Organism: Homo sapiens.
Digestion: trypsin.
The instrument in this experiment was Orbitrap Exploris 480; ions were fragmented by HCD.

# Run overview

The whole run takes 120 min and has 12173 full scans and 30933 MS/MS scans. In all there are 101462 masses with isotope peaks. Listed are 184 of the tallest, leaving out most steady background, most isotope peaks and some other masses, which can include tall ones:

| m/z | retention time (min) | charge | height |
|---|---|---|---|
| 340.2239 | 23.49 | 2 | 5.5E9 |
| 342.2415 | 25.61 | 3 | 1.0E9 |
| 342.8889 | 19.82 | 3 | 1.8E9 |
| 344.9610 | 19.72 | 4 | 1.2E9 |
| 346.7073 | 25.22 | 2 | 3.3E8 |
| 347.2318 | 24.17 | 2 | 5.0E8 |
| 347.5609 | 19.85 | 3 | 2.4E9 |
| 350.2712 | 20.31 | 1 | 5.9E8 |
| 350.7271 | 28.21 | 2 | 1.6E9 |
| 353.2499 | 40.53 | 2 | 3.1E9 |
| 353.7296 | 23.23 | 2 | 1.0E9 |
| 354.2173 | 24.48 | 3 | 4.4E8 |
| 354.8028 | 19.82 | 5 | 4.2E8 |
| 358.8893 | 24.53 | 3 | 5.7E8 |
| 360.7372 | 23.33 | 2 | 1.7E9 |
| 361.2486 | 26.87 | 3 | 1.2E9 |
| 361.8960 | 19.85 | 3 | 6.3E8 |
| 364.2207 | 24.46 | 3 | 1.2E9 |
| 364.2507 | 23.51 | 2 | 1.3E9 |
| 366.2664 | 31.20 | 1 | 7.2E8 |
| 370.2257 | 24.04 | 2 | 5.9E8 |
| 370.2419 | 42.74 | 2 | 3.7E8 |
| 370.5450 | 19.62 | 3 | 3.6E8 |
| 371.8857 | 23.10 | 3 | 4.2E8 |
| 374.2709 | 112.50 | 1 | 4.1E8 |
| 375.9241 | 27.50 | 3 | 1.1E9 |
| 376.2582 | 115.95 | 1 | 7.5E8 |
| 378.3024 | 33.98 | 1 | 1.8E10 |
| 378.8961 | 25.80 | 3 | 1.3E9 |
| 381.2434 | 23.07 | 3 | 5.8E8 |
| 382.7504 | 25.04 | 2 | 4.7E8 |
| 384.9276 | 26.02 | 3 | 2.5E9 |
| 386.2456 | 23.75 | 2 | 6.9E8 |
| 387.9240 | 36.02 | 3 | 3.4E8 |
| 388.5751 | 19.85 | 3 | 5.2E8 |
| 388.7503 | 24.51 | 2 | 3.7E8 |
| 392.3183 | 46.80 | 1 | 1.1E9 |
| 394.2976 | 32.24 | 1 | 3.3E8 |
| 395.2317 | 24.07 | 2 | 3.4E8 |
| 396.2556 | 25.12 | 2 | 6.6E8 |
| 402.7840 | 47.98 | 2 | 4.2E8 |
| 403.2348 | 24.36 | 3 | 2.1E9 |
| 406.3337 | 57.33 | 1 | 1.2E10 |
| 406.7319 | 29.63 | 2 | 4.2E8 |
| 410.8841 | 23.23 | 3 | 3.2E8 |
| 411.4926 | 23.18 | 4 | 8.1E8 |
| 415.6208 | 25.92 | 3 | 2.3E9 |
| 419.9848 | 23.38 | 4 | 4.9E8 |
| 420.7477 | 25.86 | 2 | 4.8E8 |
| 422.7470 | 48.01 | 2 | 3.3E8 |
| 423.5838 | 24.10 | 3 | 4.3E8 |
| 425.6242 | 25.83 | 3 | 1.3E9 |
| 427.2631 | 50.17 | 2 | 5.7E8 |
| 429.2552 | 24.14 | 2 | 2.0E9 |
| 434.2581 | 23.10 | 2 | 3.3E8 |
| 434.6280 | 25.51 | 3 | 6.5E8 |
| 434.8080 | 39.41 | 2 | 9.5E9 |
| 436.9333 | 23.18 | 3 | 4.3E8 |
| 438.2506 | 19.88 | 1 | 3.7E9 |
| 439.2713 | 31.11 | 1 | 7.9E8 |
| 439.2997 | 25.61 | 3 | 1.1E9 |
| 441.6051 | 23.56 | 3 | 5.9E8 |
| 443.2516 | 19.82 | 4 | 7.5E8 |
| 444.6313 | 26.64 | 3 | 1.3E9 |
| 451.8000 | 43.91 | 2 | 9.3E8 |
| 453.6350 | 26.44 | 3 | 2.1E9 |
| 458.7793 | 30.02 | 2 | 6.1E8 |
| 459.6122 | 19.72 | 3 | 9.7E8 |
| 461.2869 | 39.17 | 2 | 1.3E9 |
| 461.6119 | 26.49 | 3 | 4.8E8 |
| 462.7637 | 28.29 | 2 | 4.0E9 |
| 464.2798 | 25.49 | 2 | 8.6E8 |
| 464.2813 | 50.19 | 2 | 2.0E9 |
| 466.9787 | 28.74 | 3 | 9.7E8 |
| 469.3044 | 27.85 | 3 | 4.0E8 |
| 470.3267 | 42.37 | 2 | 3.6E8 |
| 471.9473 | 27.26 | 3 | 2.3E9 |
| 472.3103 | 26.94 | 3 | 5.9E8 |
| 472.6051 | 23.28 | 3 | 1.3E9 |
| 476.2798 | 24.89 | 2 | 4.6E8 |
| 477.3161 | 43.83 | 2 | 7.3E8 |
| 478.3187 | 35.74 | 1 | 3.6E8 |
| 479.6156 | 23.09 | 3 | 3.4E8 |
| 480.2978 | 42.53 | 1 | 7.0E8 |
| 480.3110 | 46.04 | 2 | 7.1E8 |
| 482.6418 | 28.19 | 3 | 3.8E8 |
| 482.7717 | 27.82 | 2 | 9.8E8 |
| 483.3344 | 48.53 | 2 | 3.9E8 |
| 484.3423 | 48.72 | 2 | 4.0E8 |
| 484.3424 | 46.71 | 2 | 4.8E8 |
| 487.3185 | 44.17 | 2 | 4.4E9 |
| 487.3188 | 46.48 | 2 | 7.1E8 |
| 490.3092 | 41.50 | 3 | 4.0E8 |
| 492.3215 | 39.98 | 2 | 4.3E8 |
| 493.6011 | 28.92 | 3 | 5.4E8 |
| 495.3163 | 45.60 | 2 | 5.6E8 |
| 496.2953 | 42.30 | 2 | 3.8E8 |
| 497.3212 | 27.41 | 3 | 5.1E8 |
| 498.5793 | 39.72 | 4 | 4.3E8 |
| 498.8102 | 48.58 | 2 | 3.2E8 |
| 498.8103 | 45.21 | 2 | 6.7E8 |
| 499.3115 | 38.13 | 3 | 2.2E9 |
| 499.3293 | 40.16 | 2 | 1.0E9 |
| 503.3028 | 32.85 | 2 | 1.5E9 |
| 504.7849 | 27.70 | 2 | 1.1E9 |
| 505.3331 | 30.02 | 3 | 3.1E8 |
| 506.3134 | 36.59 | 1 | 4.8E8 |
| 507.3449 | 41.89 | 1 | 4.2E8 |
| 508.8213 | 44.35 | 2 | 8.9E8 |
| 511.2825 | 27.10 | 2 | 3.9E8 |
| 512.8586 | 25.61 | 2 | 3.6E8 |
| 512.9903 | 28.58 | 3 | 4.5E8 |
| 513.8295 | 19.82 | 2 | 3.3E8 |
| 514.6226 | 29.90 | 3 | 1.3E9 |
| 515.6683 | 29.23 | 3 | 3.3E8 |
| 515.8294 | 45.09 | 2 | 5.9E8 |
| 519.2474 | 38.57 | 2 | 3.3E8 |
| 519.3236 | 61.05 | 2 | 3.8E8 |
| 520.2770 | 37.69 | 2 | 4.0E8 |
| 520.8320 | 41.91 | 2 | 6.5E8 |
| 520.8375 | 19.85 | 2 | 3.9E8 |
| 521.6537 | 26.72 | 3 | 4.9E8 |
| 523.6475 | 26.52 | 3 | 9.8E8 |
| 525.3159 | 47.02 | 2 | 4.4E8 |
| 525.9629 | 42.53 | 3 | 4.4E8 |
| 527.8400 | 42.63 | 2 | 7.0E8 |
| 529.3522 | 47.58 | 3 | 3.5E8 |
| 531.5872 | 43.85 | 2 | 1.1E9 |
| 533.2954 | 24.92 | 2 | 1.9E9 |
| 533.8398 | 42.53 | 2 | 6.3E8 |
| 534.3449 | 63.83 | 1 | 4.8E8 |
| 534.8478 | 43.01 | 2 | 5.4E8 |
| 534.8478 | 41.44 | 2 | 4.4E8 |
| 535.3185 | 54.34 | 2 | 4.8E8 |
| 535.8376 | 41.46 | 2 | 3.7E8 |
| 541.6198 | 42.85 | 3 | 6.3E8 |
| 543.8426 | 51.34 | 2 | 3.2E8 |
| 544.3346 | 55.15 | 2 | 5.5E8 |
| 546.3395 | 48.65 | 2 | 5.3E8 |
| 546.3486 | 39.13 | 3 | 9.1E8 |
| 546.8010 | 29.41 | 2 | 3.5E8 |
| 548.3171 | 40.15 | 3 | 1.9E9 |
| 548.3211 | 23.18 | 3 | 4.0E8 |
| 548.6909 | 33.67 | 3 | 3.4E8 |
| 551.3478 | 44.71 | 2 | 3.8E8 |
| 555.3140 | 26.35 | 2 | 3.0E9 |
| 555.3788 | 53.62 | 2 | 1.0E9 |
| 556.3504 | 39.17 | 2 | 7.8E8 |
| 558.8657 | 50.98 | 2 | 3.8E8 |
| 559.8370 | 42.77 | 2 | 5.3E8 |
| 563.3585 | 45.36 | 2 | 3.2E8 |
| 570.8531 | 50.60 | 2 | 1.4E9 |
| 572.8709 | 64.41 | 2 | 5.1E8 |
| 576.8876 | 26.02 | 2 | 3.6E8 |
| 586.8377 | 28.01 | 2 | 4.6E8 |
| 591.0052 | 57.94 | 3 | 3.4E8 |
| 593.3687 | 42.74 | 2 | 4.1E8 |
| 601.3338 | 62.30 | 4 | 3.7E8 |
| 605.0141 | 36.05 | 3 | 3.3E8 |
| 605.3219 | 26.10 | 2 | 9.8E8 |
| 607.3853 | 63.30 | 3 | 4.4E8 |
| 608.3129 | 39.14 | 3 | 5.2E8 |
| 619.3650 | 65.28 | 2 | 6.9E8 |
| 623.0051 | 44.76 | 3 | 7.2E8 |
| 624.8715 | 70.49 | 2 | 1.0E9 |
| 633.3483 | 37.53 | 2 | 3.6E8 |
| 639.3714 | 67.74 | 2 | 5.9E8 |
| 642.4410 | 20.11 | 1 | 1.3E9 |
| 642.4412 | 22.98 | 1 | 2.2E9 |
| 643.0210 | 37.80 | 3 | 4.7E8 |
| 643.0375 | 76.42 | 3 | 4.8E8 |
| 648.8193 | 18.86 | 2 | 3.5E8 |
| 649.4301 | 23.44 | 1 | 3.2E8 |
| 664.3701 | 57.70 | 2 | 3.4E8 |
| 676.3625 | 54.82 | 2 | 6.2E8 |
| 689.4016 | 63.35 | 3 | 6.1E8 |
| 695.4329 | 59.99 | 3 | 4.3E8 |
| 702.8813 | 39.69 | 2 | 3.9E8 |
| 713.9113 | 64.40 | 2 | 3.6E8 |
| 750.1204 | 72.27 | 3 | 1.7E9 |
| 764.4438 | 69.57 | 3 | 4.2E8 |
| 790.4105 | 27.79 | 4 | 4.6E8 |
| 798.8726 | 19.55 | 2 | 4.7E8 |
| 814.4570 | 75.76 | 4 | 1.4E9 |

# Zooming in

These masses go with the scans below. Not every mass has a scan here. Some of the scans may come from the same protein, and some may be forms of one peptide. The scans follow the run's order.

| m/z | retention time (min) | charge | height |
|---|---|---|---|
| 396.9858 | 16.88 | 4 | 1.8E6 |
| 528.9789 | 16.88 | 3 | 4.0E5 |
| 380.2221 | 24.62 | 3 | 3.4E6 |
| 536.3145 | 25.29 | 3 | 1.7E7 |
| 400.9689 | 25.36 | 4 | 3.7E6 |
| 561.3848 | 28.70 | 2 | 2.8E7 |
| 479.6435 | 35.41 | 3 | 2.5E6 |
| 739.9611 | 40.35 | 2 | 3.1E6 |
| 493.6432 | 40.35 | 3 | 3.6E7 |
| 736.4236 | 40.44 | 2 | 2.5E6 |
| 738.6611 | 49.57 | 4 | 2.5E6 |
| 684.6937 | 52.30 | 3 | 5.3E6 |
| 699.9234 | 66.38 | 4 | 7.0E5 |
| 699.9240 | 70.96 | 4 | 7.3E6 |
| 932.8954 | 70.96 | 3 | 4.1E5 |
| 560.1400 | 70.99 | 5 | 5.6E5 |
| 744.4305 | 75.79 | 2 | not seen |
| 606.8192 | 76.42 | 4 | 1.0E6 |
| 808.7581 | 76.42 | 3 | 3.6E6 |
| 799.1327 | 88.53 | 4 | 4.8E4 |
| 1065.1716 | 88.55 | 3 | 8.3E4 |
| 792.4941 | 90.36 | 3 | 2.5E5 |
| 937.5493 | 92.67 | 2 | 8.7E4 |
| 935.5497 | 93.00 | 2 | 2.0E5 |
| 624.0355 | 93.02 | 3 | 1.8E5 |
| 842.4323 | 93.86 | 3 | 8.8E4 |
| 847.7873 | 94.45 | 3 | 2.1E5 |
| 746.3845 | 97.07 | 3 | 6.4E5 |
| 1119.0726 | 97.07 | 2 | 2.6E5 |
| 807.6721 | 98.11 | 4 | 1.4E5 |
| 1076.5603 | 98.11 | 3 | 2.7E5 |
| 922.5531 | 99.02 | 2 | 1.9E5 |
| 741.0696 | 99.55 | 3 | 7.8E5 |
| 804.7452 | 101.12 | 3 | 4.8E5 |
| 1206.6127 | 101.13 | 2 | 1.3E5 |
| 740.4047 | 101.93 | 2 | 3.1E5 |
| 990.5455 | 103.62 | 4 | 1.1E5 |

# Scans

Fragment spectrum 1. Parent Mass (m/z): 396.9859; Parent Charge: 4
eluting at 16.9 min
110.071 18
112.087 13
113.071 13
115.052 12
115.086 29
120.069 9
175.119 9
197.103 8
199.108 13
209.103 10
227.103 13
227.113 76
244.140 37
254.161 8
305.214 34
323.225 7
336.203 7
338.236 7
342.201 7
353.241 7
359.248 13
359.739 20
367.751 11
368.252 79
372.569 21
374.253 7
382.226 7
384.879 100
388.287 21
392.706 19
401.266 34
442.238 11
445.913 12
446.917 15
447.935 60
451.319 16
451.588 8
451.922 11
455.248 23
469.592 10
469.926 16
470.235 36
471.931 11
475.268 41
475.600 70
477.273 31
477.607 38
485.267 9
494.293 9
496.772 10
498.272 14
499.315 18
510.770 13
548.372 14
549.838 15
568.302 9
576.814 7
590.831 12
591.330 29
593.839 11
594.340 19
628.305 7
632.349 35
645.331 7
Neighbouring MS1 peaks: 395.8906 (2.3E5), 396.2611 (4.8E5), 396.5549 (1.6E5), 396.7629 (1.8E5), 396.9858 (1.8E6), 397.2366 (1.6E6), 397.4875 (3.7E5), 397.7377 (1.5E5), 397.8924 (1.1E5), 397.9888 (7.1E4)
Best hit: SRPETGRPRPK(tmtpro)
Confidence: 99%
Could also be: none close
Source protein: Small ribosomal subunit protein eS10 (RPS10, P46783) (or a close relative)
Assigned peaks:
- y1+, 451.32
- y2+, 548.37
- y4++, 401.27
- y7+++, 372.57
- y9+++, 447.94
- y9++++, 336.20
- b2+, 244.14
- b4+, 470.24
- b6+, 628.31
- b7++, 392.71
- y6-NH3++, 499.32
- y7-NH3++, 549.84
- b2-NH3+, 227.11
- b9-NH3++, 510.77
- a4+, 442.24
- imm R-NH3, 112.09
- whole tag, 305.21

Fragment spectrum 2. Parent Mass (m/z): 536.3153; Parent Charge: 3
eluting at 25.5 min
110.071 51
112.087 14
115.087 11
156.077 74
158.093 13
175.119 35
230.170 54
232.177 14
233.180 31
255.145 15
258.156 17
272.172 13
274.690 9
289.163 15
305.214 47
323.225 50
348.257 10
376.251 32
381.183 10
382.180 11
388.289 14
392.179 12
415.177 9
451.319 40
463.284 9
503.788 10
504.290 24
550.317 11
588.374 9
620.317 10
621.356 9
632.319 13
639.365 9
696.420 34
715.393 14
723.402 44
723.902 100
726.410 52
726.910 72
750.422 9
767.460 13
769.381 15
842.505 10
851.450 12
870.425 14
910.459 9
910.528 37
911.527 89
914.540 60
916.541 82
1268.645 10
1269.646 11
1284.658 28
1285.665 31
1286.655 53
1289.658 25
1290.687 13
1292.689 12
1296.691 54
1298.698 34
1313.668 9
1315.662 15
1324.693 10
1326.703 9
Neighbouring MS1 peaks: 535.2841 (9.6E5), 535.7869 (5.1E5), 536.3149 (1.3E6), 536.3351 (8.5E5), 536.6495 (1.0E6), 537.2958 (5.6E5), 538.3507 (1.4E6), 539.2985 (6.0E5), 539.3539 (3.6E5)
Best hit: (tmtpro)-K(tmtpro)THSLC(cam)PR
Confidence: 90%
Could also be: none close
Source protein: Apolipoprotein C-IV (APOC4, P55056)
Assigned peaks:
- y1+, 175.12
- y2+, 272.17
- y5+, 632.32
- y6+, 769.38
- y7+, 870.43
- b5++, 588.37
- y1-NH3+, 158.09
- y2-NH3+, 255.15
- y3-NH3+, 415.18
- imm H, 110.07
- imm R-NH3, 112.09
- whole tag, 305.21

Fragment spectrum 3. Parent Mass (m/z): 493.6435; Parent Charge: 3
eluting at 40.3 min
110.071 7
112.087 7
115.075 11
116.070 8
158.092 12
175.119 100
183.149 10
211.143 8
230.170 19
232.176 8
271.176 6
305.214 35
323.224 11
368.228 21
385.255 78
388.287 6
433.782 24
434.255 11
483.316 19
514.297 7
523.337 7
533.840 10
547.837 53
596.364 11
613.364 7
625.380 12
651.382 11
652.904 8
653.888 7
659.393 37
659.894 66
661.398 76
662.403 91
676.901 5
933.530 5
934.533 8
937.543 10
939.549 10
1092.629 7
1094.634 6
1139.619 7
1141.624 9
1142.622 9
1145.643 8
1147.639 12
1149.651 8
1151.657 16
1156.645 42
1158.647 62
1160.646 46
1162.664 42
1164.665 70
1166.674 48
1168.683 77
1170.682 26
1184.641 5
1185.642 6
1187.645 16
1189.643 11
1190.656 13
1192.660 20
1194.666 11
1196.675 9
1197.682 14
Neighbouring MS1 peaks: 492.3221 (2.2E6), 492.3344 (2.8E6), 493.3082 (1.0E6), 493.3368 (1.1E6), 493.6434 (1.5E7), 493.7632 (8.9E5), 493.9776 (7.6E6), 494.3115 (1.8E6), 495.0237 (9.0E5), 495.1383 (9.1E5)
Best hit: (tmtpro)-Q(deam)K(tmtpro)VEPLR
Confidence: 99%
Could also be: none close
Source protein: Apolipoprotein A-I (APOA1, P02647)
Assigned peaks:
- y1+, 175.12
- y3+, 385.26
- y4+, 514.30
- y5+, 613.36
- y6++, 523.34
- b1+, 434.26
- b2++, 433.78
- b3++, 483.32
- b4++, 547.84
- b5++, 596.36
- b6++, 652.90
- y1-NH3+, 158.09
- y2-NH3+, 271.18
- y3-NH3+, 368.23
- imm R-NH3, 112.09
- whole tag, 305.21

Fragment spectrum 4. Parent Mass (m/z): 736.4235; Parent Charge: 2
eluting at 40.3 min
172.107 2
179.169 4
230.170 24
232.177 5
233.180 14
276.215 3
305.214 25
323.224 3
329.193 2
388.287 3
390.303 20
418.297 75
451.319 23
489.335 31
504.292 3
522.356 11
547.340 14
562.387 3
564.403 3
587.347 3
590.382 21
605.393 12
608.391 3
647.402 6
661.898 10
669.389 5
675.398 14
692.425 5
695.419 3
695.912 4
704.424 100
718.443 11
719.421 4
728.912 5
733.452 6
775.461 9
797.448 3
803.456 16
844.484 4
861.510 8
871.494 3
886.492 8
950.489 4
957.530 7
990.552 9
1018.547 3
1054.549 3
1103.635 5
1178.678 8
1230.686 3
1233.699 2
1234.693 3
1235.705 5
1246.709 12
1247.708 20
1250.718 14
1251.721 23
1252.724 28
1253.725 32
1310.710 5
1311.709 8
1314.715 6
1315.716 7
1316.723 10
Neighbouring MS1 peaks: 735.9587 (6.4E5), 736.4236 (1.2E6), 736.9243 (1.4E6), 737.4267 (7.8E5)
Best hit: (tmtpro)-LEQQM(ox)AK(tmtpro)
Confidence: 99%
Could also be: none close
Source protein: Coronin-1C (CORO1C, Q9ULV4)
Assigned peaks:
- y1+, 451.32
- y2+, 522.36
- y3+, 669.39
- y4+, 797.45
- y6+, 1054.55
- b1+, 418.30
- b2+, 547.34
- b3+, 675.40
- b4+, 803.46
- b5+, 950.49
- y3-CH4SO+, 605.39
- y4-CH4SO+, 733.45
- y5-CH4SO+, 861.51
- y6-CH4SO+, 990.55
- b5-CH4SO+, 886.49
- b6-CH4SO+, 957.53
- a1+, 390.30
- a3+, 647.40
- a4+, 775.46
- p-CH4SO++, 704.42
- whole tag, 305.21

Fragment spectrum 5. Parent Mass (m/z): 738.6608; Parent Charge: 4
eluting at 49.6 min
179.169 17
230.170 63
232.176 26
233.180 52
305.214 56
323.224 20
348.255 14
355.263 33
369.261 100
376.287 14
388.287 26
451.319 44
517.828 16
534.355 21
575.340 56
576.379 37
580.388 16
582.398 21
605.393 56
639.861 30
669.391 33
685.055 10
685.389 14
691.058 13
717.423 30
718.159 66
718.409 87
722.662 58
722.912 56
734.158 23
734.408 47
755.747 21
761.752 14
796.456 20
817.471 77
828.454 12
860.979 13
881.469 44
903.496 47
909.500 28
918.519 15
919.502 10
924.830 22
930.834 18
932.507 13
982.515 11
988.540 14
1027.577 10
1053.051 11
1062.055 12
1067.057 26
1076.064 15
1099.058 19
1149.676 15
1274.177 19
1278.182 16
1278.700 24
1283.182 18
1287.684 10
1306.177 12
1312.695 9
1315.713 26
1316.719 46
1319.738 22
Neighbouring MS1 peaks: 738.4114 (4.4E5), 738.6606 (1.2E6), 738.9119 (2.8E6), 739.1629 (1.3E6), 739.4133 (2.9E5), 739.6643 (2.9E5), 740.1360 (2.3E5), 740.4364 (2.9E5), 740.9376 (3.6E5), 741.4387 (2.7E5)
Best hit: (tmtpro)-K(tmtpro)PAEDEW(ox)GK(tmtpro)TPDAM(ox)K(tmtpro)
Confidence: 70%
Could also be: none close
Source protein: Ferritin light chain (FTL, P02792), if the peptide is right
Assigned peaks:
- y1+, 451.32
- y3+, 669.39
- y5+, 881.47
- y6+, 982.52
- b1++, 369.26
- b4++, 517.83
- b5+, 1149.68
- b5++, 575.34
- b6++, 639.86
- b10+++, 691.06
- b12+++, 761.75
- y2-CH4SO+, 534.36
- y3-CH4SO+, 605.39
- y5-CH4SO+, 817.47
- y6-CH4SO+, 918.52
- y9-H2O++, 828.45
- y14-H2O++, 1099.06
- b10-NH3++, 1027.58
- p-CH4SO++++, 722.66
- p-H2O++++, 734.16
- p-NH3++++, 734.41
- whole tag, 305.21
- p-CH4SO++++ isotope, 722.91

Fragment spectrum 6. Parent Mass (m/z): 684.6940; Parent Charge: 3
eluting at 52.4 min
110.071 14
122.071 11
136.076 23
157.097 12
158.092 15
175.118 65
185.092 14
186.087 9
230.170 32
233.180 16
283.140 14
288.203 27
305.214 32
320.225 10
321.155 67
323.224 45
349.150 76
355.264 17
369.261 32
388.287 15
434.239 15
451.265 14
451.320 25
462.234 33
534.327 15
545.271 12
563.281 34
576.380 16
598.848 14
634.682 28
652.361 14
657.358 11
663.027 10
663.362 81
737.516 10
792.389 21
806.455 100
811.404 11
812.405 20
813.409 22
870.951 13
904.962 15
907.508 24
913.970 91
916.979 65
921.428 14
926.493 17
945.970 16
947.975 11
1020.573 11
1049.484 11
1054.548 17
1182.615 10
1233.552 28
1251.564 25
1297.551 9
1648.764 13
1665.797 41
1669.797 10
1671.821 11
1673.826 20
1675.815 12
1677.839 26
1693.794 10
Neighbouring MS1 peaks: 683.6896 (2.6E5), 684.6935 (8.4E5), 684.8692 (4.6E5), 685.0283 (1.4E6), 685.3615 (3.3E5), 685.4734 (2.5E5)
Best hit: (tmtpro)-K(tmtpro)W(ox)QEEM(ox)ELYR
Confidence: 65%
Could also be: none close
Source protein: Apolipoprotein A-I (APOA1, P02647), if the peptide is right
Assigned peaks:
- y1+, 175.12
- y3+, 451.27
- b1+, 737.52
- b1++, 369.26
- b3++, 534.33
- b4++, 598.85
- b5++, 663.36
- y1-NH3+, 158.09
- y2-NH3+, 321.16
- y3-NH3+, 434.24
- y4-NH3+, 563.28
- y6-CH4SO+, 792.39
- y7-CH4SO+, 921.43
- y8-CH4SO+, 1049.48
- y9-CH4SO+, 1251.56
- y9-H2O+, 1297.55
- imm Y, 136.08
- whole tag, 305.21

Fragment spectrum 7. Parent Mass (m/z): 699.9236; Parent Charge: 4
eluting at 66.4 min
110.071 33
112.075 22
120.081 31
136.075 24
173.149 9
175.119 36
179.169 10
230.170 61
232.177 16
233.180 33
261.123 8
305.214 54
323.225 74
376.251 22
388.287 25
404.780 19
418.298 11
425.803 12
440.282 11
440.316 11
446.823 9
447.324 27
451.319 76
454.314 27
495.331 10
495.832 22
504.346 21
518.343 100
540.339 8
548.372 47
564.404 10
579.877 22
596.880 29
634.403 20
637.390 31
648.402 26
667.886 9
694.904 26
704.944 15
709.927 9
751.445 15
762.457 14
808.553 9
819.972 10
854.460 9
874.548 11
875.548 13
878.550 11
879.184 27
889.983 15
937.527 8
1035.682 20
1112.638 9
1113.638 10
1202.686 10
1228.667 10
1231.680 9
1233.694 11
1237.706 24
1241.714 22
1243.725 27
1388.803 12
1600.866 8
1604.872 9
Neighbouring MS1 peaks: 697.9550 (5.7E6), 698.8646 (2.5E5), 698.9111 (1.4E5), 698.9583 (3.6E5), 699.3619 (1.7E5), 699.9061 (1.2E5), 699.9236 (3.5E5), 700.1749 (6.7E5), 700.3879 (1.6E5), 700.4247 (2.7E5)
Best hit: (tmtpro)-AK(tmtpro)VQPYLDDFQK(tmtpro)K(tmtpro)
Confidence: 99%
Could also be: none close
Source protein: Apolipoprotein A-I (APOA1, P02647)
Assigned peaks:
- y1+, 451.32
- y4++, 579.88
- y5++, 637.39
- y6+, 1388.80
- y6++, 694.90
- y7++, 751.45
- b1+, 376.25
- b2+, 808.55
- b2++, 404.78
- b3++, 454.31
- b4+, 1035.68
- b4++, 518.34
- b6++, 648.40
- b7++, 704.94
- b8++, 762.46
- b9++, 819.97
- imm F, 120.08
- imm Y, 136.08
- whole tag, 305.21

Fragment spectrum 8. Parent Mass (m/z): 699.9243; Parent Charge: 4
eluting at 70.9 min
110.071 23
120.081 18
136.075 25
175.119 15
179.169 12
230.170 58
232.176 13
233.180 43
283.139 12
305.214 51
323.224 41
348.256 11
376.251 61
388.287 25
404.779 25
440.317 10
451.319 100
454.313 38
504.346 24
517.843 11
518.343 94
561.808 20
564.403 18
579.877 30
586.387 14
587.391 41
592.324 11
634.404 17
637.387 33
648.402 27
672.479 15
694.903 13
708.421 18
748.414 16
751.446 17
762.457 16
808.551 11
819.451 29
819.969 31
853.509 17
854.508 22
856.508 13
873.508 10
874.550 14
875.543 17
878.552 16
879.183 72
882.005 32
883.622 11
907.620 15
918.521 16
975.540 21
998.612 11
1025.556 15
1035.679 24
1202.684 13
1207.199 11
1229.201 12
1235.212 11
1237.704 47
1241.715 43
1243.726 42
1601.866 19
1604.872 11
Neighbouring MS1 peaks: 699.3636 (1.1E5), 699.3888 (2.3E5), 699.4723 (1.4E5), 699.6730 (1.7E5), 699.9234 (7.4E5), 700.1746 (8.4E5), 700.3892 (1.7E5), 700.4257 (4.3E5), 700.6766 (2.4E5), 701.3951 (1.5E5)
Same precursor as scan 7, but 4 min later. The peaks in common include that scan's b6++, b8++, b9++, y1+, y4++, y5++, y6++ and y7++.
Best hit: (tmtpro)-AK(tmtpro)VQPYLDDFQK(tmtpro)K(tmtpro)
Confidence: 99%
Could also be: none close
Source protein: Apolipoprotein A-I (APOA1, P02647)
Assigned peaks:
- y1+, 451.32
- y2+, 883.62
- y4++, 579.88
- y5++, 637.39
- y6++, 694.90
- y7++, 751.45
- b1+, 376.25
- b2+, 808.55
- b2++, 404.78
- b3+, 907.62
- b3++, 454.31
- b4+, 1035.68
- b4++, 518.34
- b6++, 648.40
- b8++, 762.46
- b9++, 819.97
- a1+, 348.26
- imm F, 120.08
- imm Y, 136.08
- whole tag, 305.21

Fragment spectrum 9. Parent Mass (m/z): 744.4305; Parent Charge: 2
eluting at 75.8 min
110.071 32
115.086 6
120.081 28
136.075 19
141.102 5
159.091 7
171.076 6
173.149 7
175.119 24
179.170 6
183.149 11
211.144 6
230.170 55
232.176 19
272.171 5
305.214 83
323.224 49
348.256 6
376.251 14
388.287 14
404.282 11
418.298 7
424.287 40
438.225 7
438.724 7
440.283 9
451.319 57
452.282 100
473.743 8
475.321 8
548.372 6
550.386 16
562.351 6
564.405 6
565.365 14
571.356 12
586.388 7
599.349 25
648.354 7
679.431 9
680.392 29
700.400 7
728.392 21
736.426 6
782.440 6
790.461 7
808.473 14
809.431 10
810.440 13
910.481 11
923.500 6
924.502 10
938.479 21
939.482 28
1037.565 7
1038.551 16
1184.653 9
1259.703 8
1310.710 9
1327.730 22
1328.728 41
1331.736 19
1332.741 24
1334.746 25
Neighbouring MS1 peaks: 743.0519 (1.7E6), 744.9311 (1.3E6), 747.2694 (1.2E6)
Best hit: (tmtpro)-FLDEEVK(tmtpro)
Confidence: 99%
Could also be: none close
Source protein: Ferritin light chain (FTL, P02792)
Assigned peaks:
- y1+, 451.32
- y2+, 550.39
- y3+, 679.43
- y4+, 808.47
- y5+, 923.50
- b1+, 452.28
- b2+, 565.37
- b3+, 680.39
- b4+, 809.43
- b5+, 938.48
- y4-H2O+, 790.46
- a1+, 424.29
- a5+, 910.48
- imm F, 120.08
- whole tag, 305.21

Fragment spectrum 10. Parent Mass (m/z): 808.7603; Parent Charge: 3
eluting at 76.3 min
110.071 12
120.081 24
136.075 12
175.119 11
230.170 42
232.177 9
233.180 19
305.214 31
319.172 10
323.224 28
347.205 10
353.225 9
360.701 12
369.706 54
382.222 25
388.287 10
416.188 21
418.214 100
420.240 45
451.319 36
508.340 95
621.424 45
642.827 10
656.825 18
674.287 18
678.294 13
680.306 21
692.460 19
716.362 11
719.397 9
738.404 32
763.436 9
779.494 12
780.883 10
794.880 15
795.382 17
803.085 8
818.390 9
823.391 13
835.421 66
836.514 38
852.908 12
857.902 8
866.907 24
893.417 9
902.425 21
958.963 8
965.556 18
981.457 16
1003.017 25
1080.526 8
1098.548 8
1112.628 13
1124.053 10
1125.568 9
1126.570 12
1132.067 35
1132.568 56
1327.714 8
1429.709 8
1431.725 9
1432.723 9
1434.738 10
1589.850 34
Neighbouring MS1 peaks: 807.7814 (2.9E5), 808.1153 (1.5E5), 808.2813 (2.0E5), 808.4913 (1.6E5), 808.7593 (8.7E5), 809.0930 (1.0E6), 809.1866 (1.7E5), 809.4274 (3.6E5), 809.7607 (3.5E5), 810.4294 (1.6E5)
Best hit: (tmtpro)-DSGRDYVSQFEGSALGK(tmtpro)
Confidence: 99%
Could also be: none close
Source protein: Apolipoprotein A-I (APOA1, P02647)
Assigned peaks:
- y1+, 451.32
- y2+, 508.34
- y3+, 621.42
- y4+, 692.46
- y5+, 779.49
- y6+, 836.51
- y7+, 965.56
- y8+, 1112.63
- y10+, 1327.71
- y12+, 1589.85
- y16++, 1003.02
- b1+, 420.24
- b4++, 360.70
- b5+, 835.42
- b5++, 418.21
- b9++, 656.83
- b11++, 794.88
- b12++, 823.39
- b13++, 866.91
- b14++, 902.43
- b15++, 958.96
- b5-NH3+, 818.39
- b6-NH3+, 981.46
- b7-NH3+, 1080.53
- b13-H2O++, 857.90
- b14-H2O++, 893.42
- p-NH3+++, 803.09
- int. SGRD, 416.19
- imm F, 120.08
- imm Y, 136.08
- whole tag, 305.21
- b11++ isotope, 795.38

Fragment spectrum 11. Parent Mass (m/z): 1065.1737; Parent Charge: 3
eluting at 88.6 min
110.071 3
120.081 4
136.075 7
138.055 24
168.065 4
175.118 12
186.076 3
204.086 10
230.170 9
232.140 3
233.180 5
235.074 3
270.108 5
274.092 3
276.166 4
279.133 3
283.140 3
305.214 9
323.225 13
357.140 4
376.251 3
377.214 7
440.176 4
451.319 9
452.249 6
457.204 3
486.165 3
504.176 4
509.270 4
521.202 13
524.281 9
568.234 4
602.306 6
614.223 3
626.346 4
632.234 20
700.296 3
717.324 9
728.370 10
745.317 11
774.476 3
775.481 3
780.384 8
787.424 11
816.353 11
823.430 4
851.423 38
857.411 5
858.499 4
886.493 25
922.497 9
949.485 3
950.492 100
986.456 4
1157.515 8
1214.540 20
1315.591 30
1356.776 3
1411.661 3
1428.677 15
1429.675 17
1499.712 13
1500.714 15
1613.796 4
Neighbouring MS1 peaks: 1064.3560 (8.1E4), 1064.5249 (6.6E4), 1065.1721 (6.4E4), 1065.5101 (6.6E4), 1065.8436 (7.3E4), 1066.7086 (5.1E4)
Best hit: (tmtpro)-M(ox)GPSSAVPGDSM(ox)QLAITGGNEEGFFTTR
Confidence: 98%
Could also be: none close
Source protein: Isoform C of Fibulin-1 (FBLN1, P23142-4)
Assigned peaks:
- y1+, 175.12
- y2+, 276.17
- y3+, 377.21
- y4+, 524.28
- y6+, 728.37
- y7+, 857.41
- y8+, 986.46
- y10+, 1157.52
- y11+, 1214.54
- y12+, 1315.59
- y13+, 1428.68
- y14+, 1499.71
- b1+, 452.25
- b2+, 509.27
- b5+, 780.38
- b6+, 851.42
- b7+, 950.49
- b6-CH4SO+, 787.42
- b7-CH4SO+, 886.49
- a6+, 823.43
- a7+, 922.50
- int. SM(ox), 235.07
- int. PGD, 270.11
- int. PGDS, 357.14
- int. PGDSM(ox), 504.18
- int. PGDSM(ox)Q, 632.23
- imm F, 120.08
- whole tag, 305.21
- y13+ isotope, 1429.68
- y14+ isotope, 1500.71

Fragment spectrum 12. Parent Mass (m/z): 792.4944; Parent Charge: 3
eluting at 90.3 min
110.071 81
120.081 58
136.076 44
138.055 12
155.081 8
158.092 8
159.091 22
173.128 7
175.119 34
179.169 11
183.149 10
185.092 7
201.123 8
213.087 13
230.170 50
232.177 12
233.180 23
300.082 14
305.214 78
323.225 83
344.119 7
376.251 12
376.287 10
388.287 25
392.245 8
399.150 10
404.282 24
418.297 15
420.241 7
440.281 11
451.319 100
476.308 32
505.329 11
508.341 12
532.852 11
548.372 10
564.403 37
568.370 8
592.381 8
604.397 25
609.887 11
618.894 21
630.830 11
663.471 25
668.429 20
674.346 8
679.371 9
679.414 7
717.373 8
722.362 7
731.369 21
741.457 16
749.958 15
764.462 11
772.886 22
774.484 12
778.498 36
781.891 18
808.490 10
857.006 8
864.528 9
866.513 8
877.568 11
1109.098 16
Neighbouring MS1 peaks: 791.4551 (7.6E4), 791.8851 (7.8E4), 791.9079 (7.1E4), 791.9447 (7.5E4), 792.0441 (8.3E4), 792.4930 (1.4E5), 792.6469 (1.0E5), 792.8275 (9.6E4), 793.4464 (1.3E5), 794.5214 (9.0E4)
Best hit: (tmtpro)-VK(tmtpro)DLATVYVDVLK(tmtpro)
Confidence: 99%
Could also be: none close
Source protein: Apolipoprotein A-I (APOA1, P02647)
Assigned peaks:
- y1+, 451.32
- y2+, 564.40
- y3+, 663.47
- y4+, 778.50
- y5+, 877.57
- b1+, 404.28
- b3++, 476.31
- b4++, 532.85
- b5++, 568.37
- b6++, 618.89
- b7++, 668.43
- b8++, 749.96
- b10++, 857.01
- b6-H2O++, 609.89
- a1+, 376.29
- imm Y, 136.08
- whole tag, 305.21

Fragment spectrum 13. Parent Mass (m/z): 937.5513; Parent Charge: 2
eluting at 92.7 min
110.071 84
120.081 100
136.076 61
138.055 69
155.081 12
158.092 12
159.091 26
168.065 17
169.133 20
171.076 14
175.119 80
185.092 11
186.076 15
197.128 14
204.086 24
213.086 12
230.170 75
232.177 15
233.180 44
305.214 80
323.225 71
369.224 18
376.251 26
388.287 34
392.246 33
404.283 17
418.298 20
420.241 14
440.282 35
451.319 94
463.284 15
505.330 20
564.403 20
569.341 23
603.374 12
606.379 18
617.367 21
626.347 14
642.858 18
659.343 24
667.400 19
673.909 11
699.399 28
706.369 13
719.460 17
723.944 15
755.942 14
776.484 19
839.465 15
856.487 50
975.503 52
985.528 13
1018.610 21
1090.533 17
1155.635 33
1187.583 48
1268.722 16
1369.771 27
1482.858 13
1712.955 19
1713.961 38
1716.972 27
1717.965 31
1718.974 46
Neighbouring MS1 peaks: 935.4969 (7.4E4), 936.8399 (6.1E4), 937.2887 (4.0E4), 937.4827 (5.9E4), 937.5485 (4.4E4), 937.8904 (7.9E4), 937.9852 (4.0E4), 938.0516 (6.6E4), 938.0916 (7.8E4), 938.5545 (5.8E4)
Best hit: (tmtpro)-SLTLGIEPVSPTSLR
Confidence: 99%
Could also be: none close
Source protein: Vasorin (VASN, Q6EMK4)
Assigned peaks:
- y1+, 175.12
- y8+, 856.49
- y9+, 985.53
- y11+, 1155.64
- y12+, 1268.72
- y13+, 1369.77
- y14+, 1482.86
- b1+, 392.25
- b2+, 505.33
- b3+, 606.38
- b4+, 719.46
- b5+, 776.48
- b7+, 1018.61
- y1-NH3+, 158.09
- y8-NH3+, 839.47
- y12-NH3++, 626.35
- whole tag, 305.21

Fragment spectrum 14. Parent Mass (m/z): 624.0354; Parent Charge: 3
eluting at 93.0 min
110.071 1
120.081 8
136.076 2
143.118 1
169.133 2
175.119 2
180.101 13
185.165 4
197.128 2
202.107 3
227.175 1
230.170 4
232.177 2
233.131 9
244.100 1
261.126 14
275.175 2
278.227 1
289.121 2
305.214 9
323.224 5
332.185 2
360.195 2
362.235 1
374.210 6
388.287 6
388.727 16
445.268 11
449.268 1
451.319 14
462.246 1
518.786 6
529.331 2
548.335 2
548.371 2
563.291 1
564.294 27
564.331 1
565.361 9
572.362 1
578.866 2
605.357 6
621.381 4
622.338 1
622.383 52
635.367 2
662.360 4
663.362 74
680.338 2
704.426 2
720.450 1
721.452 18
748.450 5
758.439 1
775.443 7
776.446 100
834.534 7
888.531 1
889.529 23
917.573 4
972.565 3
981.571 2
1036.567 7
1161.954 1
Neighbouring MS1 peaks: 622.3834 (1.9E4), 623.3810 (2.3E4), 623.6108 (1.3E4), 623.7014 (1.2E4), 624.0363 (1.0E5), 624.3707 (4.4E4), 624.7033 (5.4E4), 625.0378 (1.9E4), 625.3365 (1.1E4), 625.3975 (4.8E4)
Best hit: (tmtpro)-GSDVIIM(ox)LVGNK(tmtpro)
Confidence: 99%
Could also be: none close
Source protein: Ras-related protein Rab-6A (RAB6A, P20340) (or a close relative)
Assigned peaks:
- y1+, 451.32
- y2+, 565.36
- y3+, 622.38
- y4+, 721.45
- y5+, 834.53
- y6+, 981.57
- b1+, 362.24
- b2+, 449.27
- b3+, 564.29
- b4+, 663.36
- b5+, 776.45
- b6+, 889.53
- b7+, 1036.57
- y2-NH3+, 548.34
- y3-NH3+, 605.36
- y4-NH3+, 704.43
- y6-CH4SO+, 917.57
- b5-H2O+, 758.44
- b7-CH4SO+, 972.57
- a4+, 635.37
- a5+, 748.45
- int. II, 227.18
- int. IM(ox)-CO, 233.13
- int. IM(ox), 261.13
- int. M(ox)LV, 360.20
- int. IIM(ox), 374.21
- whole tag, 305.21

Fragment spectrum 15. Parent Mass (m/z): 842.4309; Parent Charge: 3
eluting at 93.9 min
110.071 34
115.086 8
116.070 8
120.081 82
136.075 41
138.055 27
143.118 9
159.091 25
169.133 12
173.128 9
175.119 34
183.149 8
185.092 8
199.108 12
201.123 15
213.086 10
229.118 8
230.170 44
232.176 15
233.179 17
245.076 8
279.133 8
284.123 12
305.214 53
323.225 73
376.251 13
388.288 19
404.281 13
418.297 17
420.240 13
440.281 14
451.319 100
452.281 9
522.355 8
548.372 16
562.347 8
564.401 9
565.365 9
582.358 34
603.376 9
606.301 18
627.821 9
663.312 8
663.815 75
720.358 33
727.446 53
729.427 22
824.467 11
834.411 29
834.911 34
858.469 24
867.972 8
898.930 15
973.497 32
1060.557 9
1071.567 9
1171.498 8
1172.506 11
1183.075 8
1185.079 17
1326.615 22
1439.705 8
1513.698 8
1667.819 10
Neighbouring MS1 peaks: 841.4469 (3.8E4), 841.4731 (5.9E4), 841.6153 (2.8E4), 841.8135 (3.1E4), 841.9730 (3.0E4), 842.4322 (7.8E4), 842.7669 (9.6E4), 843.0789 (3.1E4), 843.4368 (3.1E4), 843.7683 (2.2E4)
Best hit: (tmtpro)-DRTQQYDDLIDEFMK(tmtpro)
Confidence: 99%
Could also be: none close
Source protein: NAD-dependent malic enzyme, mitochondrial (ME2, P23368)
Assigned peaks:
- y1+, 451.32
- y2+, 582.36
- y3+, 729.43
- y4+, 858.47
- y5+, 973.50
- b1+, 420.24
- b7++, 606.30
- b8+, 1326.62
- b8++, 663.82
- b9+, 1439.71
- b9++, 720.36
- b11+, 1667.82
- b11++, 834.41
- b12++, 898.93
- int. DL-CO, 201.12
- int. DL, 229.12
- int. DE, 245.08
- imm F, 120.08
- imm Y, 136.08
- whole tag, 305.21
- b11++ isotope, 834.91

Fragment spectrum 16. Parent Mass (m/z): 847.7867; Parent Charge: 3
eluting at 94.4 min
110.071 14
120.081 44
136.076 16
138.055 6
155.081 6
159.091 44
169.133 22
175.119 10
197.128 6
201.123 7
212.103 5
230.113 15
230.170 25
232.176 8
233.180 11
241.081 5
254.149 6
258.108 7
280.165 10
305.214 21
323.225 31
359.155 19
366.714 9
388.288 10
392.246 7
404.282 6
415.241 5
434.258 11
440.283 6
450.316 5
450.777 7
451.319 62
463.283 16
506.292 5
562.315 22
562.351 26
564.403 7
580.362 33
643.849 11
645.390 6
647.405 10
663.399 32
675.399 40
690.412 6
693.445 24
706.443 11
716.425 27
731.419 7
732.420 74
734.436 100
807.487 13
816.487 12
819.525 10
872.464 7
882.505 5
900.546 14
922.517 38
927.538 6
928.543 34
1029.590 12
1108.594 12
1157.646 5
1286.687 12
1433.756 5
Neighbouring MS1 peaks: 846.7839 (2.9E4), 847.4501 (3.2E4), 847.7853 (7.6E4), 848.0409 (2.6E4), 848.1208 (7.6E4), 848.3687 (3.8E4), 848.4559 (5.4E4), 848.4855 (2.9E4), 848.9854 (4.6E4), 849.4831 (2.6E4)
Best hit: (tmtpro)-EQLGPVTQEFWDNLEK(tmtpro)
Confidence: 99%
Could also be: none close
Source protein: Apolipoprotein A-I (APOA1, P02647)
Assigned peaks:
- y1+, 451.32
- y2+, 580.36
- y3+, 693.45
- y4+, 807.49
- y5+, 922.52
- y6+, 1108.59
- b1+, 434.26
- b2+, 562.32
- b3+, 675.40
- b4+, 732.42
- b6+, 928.54
- b7+, 1029.59
- b8+, 1157.65
- b9+, 1286.69
- b10+, 1433.76
- y2-H2O+, 562.35
- a3+, 647.41
- a6+, 900.55
- int. GP, 155.08
- int. PV-CO, 169.13
- int. PV, 197.13
- int. VT, 201.12
- int. TQ-H2O, 212.10
- int. TQ, 230.11
- int. GPV, 254.15
- int. QE, 258.11
- int. TQE, 359.16
- imm F, 120.08
- imm W, 159.09
- whole tag, 305.21

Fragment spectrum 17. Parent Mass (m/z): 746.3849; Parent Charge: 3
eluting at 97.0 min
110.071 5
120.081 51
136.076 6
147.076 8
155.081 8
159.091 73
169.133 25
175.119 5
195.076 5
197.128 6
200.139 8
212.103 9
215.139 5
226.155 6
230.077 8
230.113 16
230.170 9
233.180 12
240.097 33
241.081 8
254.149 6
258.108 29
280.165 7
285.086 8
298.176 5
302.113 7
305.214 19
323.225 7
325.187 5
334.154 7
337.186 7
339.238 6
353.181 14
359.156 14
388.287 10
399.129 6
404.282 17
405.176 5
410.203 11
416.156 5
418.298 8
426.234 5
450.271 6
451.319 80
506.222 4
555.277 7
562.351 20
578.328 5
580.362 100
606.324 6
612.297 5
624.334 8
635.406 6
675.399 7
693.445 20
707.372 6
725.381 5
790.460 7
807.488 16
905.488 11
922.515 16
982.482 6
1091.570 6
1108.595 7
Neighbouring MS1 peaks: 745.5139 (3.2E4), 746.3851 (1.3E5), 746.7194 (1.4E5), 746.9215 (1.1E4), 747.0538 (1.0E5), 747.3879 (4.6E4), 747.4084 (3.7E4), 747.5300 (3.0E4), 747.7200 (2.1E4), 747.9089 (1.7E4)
Relative to scan 16, the neutral mass is about 304.21 Da lighter. Recurring here: scan 16's y1+, y2+, y3+, y4+, y5+ and y6+. Shifted by that mass: scan 16's b2+ to 258.11, b6+ to 624.33, b7+ to 725.38, b9+ to 982.48.
Best hit: EQLGPVTQEFWDNLEK(tmtpro)
Confidence: 99%
Could also be: none close
Source protein: Apolipoprotein A-I (APOA1, P02647)
Assigned peaks:
- y1+, 451.32
- y2+, 580.36
- y3+, 693.45
- y4+, 807.49
- y5+, 922.52
- y6+, 1108.60
- b2+, 258.11
- b6+, 624.33
- b7+, 725.38
- b9+, 982.48
- y2-H2O+, 562.35
- y4-NH3+, 790.46
- y6-NH3+, 1091.57
- b2-H2O+, 240.10
- b2-NH3+, 241.08
- b3-H2O+, 353.18
- b4-H2O+, 410.20
- b6-H2O+, 606.32
- b7-H2O+, 707.37
- a2+, 230.11
- int. GP, 155.08
- int. PV-CO, 169.13
- int. PV, 197.13
- int. DN, 230.08
- int. GPV, 254.15
- int. PVT-H2O, 280.17
- int. PVT, 298.18
- int. WD, 302.11
- int. FW, 334.15
- int. TQE, 359.16
- int. QEF, 405.18
- int. WDN, 416.16
- int. PVTQ, 426.23
- int. TQEF, 506.22
- int. PVTQE, 555.28
- imm F, 120.08
- imm W, 159.09
- whole tag, 305.21

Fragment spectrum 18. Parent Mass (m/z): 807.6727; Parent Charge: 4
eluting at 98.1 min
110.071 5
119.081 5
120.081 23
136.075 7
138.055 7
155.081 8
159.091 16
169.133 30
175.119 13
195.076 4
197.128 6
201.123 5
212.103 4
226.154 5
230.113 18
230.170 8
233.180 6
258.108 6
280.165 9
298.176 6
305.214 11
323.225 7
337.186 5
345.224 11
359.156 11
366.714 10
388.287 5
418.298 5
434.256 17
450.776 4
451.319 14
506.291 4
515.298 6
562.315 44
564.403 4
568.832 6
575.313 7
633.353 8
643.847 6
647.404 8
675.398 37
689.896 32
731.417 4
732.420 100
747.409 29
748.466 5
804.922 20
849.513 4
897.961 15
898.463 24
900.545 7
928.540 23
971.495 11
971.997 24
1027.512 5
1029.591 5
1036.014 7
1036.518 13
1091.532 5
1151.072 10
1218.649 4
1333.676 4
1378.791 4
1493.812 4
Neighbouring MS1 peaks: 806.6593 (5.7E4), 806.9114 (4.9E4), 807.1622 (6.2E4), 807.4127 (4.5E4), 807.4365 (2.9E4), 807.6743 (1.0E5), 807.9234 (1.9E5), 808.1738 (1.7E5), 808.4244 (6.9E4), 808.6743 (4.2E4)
Against scan 16, the neutral mass is about 686.32 Da heavier. Recurring here: scan 16's b1+, b2+, b3+, b4+, b6+ and b7+. Moved by the same mass: that scan's y4+ to 1493.81 (y10+ here).
Best hit: (tmtpro)-EQLGPVTQEFWDN(deam)LEK(tmtpro)ETEGLR
Confidence: 99%
Could also be: none close
Source protein: Apolipoprotein A-I (APOA1, P02647)
Assigned peaks:
- y1+, 175.12
- y3+, 345.22
- y5+, 575.31
- y7++, 568.83
- y8++, 633.35
- y9+, 1378.79
- y9++, 689.90
- y10+, 1493.81
- y10++, 747.41
- y11++, 804.92
- y12++, 897.96
- y13++, 971.50
- y14++, 1036.01
- y20++, 1333.68
- b1+, 434.26
- b2+, 562.32
- b3+, 675.40
- b4+, 732.42
- b6+, 928.54
- b7+, 1029.59
- y14-NH3++, 1027.51
- y15-NH3++, 1091.53
- a3+, 647.40
- a6+, 900.55
- int. GP, 155.08
- int. PV-CO, 169.13
- int. PV, 197.13
- int. VT, 201.12
- int. TQ-H2O, 212.10
- int. TQ, 230.11
- int. QE, 258.11
- int. PVT-H2O, 280.17
- int. PVT, 298.18
- int. TQE, 359.16
- imm F, 120.08
- imm W, 159.09
- whole tag, 305.21
- y12++ isotope, 898.46
- y13++ isotope, 972.00
- y14++ isotope, 1036.52

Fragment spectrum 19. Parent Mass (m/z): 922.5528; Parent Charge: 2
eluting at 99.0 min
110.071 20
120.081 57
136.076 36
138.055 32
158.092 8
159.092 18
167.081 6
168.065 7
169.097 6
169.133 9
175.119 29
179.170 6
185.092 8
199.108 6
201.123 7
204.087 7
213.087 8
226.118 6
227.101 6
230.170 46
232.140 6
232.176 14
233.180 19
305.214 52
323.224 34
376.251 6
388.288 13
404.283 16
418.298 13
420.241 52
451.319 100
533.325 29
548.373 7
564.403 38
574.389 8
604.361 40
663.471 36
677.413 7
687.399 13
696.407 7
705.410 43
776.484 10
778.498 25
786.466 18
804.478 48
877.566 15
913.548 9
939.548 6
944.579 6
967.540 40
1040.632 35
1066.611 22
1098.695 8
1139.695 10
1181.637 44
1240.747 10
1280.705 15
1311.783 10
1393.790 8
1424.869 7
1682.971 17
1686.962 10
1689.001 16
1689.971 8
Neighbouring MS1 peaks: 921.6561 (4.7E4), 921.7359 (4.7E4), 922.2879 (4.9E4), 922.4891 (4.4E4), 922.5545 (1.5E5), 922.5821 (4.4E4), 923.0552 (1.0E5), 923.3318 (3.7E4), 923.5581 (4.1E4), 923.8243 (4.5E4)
Relative to scan 12, the neutral mass is about 531.37 Da lighter. Shared peaks include scan 12's y1+, y2+, y3+, y4+ and y5+.
Best hit: (tmtpro)-DLATVYVDVLK(tmtpro)
Confidence: 99%
Could also be: none close
Source protein: Apolipoprotein A-I (APOA1, P02647)
Assigned peaks:
- y1+, 451.32
- y2+, 564.40
- y3+, 663.47
- y4+, 778.50
- y5+, 877.57
- y6+, 1040.63
- y7+, 1139.70
- y8+, 1240.75
- y9+, 1311.78
- y10+, 1424.87
- b1+, 420.24
- b2+, 533.33
- b3+, 604.36
- b4+, 705.41
- b5+, 804.48
- b6+, 967.54
- b7+, 1066.61
- b8+, 1181.64
- b9+, 1280.71
- b10+, 1393.79
- b4-H2O+, 687.40
- b5-H2O+, 786.47
- a4+, 677.41
- a5+, 776.48
- a6+, 939.55
- p-H2O++, 913.55
- int. TV, 201.12
- imm Y, 136.08
- whole tag, 305.21

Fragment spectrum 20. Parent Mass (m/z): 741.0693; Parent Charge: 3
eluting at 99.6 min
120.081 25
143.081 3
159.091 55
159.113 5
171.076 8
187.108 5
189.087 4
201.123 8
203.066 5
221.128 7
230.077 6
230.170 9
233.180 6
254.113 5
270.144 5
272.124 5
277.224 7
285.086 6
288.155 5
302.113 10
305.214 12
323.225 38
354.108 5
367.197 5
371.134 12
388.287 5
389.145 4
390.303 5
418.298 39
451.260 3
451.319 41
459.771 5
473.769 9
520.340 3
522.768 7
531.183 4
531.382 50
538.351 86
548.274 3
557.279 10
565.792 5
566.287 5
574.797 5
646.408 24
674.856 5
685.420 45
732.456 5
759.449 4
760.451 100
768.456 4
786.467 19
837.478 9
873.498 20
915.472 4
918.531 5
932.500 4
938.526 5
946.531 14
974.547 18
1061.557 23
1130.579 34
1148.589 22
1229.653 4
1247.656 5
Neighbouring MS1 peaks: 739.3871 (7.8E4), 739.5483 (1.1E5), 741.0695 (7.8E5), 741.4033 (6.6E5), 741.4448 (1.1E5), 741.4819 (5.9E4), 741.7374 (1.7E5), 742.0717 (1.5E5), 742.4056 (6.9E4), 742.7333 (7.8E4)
Best hit: (tmtpro)-LLDNWDSVTSTFSK(tmtpro)
Confidence: 99%
Could also be: none close
Source protein: Apolipoprotein A-I (APOA1, P02647)
Assigned peaks:
- y1+, 451.32
- y2+, 538.35
- y3+, 685.42
- y4+, 786.47
- y5+, 873.50
- y6+, 974.55
- b1+, 418.30
- b2+, 531.38
- b3+, 646.41
- b4+, 760.45
- b5+, 946.53
- b6+, 1061.56
- b7+, 1148.59
- b8+, 1247.66
- y2-H2O+, 520.34
- y4-H2O+, 768.46
- b7-H2O+, 1130.58
- b8-H2O+, 1229.65
- a1+, 390.30
- a4+, 732.46
- a5+, 918.53
- int. SV-CO, 159.11
- int. TS-H2O, 171.08
- int. SV, 187.11
- int. TS, 189.09
- int. VT, 201.12
- int. DS, 203.07
- int. DN, 230.08
- int. SVT-H2O, 270.14
- int. SVT, 288.16
- int. WD, 302.11
- int. WDS-H2O, 371.13
- int. WDS, 389.15
- int. DNWD, 531.18
- imm F, 120.08
- imm W, 159.09
- whole tag, 305.21

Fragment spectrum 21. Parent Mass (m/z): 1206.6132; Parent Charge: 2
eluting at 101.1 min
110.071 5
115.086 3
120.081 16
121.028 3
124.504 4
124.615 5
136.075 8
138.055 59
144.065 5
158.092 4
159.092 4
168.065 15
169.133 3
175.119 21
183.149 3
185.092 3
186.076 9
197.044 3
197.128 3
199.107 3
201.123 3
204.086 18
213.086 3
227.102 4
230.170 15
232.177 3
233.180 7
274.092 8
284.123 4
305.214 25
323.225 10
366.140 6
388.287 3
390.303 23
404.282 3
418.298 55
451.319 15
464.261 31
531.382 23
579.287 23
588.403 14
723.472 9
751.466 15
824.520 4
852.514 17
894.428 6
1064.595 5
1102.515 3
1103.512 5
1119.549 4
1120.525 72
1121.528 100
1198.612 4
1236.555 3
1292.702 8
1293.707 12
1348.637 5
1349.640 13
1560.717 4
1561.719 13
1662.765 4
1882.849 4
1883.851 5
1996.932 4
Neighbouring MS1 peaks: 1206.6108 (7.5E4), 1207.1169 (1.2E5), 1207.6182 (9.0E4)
Best hit: (tmtpro)-IIGYTPDLDPETVDDAFAR
Confidence: 99%
Could also be: none close
Source protein: 72 kDa type IV collagenase (MMP2, P08253)
Assigned peaks:
- y1+, 175.12
- y4+, 464.26
- y5+, 579.29
- y8+, 894.43
- y10+, 1120.53
- y12+, 1348.64
- y14+, 1560.72
- b1+, 418.30
- b2+, 531.38
- b3+, 588.40
- b4+, 751.47
- b5+, 852.51
- b7+, 1064.60
- b9+, 1292.70
- y1-NH3+, 158.09
- y10-H2O+, 1102.52
- a1+, 390.30
- a4+, 723.47
- a5+, 824.52
- int. PD-CO, 185.09
- int. TP, 199.11
- int. TV, 201.12
- int. PD, 213.09
- int. PE, 227.10
- imm F, 120.08
- imm Y, 136.08
- whole tag, 305.21
- y10+ isotope, 1121.53
- b9+ isotope, 1293.71

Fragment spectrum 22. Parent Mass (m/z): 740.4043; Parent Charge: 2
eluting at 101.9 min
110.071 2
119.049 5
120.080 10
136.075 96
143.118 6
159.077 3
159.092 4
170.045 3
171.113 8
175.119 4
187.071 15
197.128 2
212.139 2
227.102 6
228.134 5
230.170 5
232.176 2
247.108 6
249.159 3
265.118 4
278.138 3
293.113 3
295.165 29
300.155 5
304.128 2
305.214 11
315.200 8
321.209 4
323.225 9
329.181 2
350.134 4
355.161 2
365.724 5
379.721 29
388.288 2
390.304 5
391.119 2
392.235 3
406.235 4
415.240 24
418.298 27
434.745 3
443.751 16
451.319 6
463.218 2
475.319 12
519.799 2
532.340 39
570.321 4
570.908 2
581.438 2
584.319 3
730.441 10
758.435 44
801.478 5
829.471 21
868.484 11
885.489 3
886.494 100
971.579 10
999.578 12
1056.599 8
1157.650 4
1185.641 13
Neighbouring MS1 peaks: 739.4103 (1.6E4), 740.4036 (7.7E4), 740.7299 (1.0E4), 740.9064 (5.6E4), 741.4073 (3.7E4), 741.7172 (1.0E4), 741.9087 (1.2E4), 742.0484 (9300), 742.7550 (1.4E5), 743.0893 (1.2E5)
Best hit: (tmtpro)-LGGPEAGLGEYL
Confidence: 99%
Could also be: none close
Source protein: Ferritin light chain (FTL, P02792)
Assigned peaks:
- y2+, 295.17
- b1+, 418.30
- b2+, 475.32
- b3+, 532.34
- b5+, 758.44
- b6+, 829.47
- b7+, 886.49
- b8+, 999.58
- b9+, 1056.60
- b10+, 1185.64
- y4-H2O+, 463.22
- b7-H2O+, 868.48
- a1+, 390.30
- a5+, 730.44
- a6+, 801.48
- a8+, 971.58
- a10+, 1157.65
- int. GL-CO, 143.12
- int. GE-CO, 159.08
- int. GL, 171.11
- int. GE, 187.07
- int. PE, 227.10
- int. GLG, 228.13
- int. EY-CO, 265.12
- int. EY, 293.11
- int. LGE, 300.16
- int. GEY, 350.13
- int. GPEA, 355.16
- imm Y, 136.08
- whole tag, 305.21

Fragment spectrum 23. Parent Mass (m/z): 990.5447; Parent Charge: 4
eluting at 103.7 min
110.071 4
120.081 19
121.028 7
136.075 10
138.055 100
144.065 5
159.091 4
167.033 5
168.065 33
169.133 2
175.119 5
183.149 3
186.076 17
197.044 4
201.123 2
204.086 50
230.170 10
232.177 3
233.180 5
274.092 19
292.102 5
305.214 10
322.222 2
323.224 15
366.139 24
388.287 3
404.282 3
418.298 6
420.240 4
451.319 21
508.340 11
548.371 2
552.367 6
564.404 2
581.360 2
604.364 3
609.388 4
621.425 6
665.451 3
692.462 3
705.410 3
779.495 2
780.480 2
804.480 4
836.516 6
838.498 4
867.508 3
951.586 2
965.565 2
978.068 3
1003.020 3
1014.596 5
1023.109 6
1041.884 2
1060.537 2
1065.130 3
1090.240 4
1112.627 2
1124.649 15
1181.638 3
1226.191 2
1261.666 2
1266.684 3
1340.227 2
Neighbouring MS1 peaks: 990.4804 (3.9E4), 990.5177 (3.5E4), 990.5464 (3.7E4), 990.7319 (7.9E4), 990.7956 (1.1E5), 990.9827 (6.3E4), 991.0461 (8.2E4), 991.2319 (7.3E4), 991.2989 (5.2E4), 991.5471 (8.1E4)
Best hit: none found

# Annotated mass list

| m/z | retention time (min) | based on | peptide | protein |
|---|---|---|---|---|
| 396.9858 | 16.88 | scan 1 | SRPETGRPRPK(tmtpro) | RPS10 (or a close relative) |
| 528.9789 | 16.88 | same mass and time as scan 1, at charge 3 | SRPETGRPRPK(tmtpro) | RPS10 (or a close relative) |
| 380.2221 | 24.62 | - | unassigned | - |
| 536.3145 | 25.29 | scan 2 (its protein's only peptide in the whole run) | (tmtpro)-K(tmtpro)THSLC(cam)PR | APOC4 (rests on one peptide) |
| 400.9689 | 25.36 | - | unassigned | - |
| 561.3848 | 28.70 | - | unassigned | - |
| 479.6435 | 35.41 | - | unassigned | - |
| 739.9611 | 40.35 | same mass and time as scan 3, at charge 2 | (tmtpro)-Q(deam)K(tmtpro)VEPLR | APOA1 |
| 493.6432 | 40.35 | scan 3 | (tmtpro)-Q(deam)K(tmtpro)VEPLR | APOA1 |
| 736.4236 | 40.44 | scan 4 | (tmtpro)-LEQQM(ox)AK(tmtpro) | CORO1C |
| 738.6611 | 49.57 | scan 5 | (tmtpro)-K(tmtpro)PAEDEW(ox)GK(tmtpro)TPDAM(ox)K(tmtpro) (uncertain) | FTL, if the peptide is right |
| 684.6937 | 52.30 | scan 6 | (tmtpro)-K(tmtpro)W(ox)QEEM(ox)ELYR (uncertain) | APOA1, if the peptide is right |
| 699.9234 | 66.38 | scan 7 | (tmtpro)-AK(tmtpro)VQPYLDDFQK(tmtpro)K(tmtpro) | APOA1 |
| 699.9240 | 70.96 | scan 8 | (tmtpro)-AK(tmtpro)VQPYLDDFQK(tmtpro)K(tmtpro) | APOA1 |
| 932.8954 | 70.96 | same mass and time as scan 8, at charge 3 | (tmtpro)-AK(tmtpro)VQPYLDDFQK(tmtpro)K(tmtpro) | APOA1 |
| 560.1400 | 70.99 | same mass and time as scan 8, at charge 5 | (tmtpro)-AK(tmtpro)VQPYLDDFQK(tmtpro)K(tmtpro) | APOA1 |
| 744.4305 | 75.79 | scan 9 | (tmtpro)-FLDEEVK(tmtpro) | FTL |
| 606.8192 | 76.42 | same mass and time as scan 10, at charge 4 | (tmtpro)-DSGRDYVSQFEGSALGK(tmtpro) | APOA1 |
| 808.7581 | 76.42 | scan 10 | (tmtpro)-DSGRDYVSQFEGSALGK(tmtpro) | APOA1 |
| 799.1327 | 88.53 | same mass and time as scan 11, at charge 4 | (tmtpro)-M(ox)GPSSAVPGDSM(ox)QLAITGGNEEGFFTTR | FBLN1 |
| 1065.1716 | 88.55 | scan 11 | (tmtpro)-M(ox)GPSSAVPGDSM(ox)QLAITGGNEEGFFTTR | FBLN1 |
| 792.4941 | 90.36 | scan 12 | (tmtpro)-VK(tmtpro)DLATVYVDVLK(tmtpro) | APOA1 |
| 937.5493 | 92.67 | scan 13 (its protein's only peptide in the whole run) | (tmtpro)-SLTLGIEPVSPTSLR | VASN (rests on one peptide) |
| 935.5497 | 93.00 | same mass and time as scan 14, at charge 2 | (tmtpro)-GSDVIIM(ox)LVGNK(tmtpro) | RAB6A (or a close relative) |
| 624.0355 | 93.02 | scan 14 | (tmtpro)-GSDVIIM(ox)LVGNK(tmtpro) | RAB6A (or a close relative) |
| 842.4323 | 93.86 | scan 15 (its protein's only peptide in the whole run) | (tmtpro)-DRTQQYDDLIDEFMK(tmtpro) | ME2 (rests on one peptide) |
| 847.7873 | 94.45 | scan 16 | (tmtpro)-EQLGPVTQEFWDNLEK(tmtpro) | APOA1 |
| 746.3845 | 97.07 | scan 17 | EQLGPVTQEFWDNLEK(tmtpro) | APOA1 |
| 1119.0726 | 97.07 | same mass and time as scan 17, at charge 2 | EQLGPVTQEFWDNLEK(tmtpro) | APOA1 |
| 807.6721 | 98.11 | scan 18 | (tmtpro)-EQLGPVTQEFWDN(deam)LEK(tmtpro)ETEGLR | APOA1 |
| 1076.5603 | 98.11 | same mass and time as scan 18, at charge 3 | (tmtpro)-EQLGPVTQEFWDN(deam)LEK(tmtpro)ETEGLR | APOA1 |
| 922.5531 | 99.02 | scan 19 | (tmtpro)-DLATVYVDVLK(tmtpro) | APOA1 |
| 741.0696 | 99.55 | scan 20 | (tmtpro)-LLDNWDSVTSTFSK(tmtpro) | APOA1 |
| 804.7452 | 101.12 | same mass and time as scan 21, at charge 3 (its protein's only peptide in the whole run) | (tmtpro)-IIGYTPDLDPETVDDAFAR | MMP2 (rests on one peptide) |
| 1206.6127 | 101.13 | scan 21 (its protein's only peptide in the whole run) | (tmtpro)-IIGYTPDLDPETVDDAFAR | MMP2 (rests on one peptide) |
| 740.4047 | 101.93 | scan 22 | (tmtpro)-LGGPEAGLGEYL | FTL |
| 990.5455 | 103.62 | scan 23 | unassigned | - |

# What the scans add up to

- Scans 3, 7, 8, 10, 12, 16, 17, 18, 19 and 20: 8 peptides of Apolipoprotein A-I (APOA1, P02647). These scans cover residues 35-64, 70-83, 86-107, 119-131 and 141-147 of its 267 residues. Scan 6 may belong here too.
- Scans 9 and 22: 2 peptides of Ferritin light chain (FTL, P02792). These scans cover residues 134-140 and 155-166 of its 175 residues. Scan 5 may belong here too.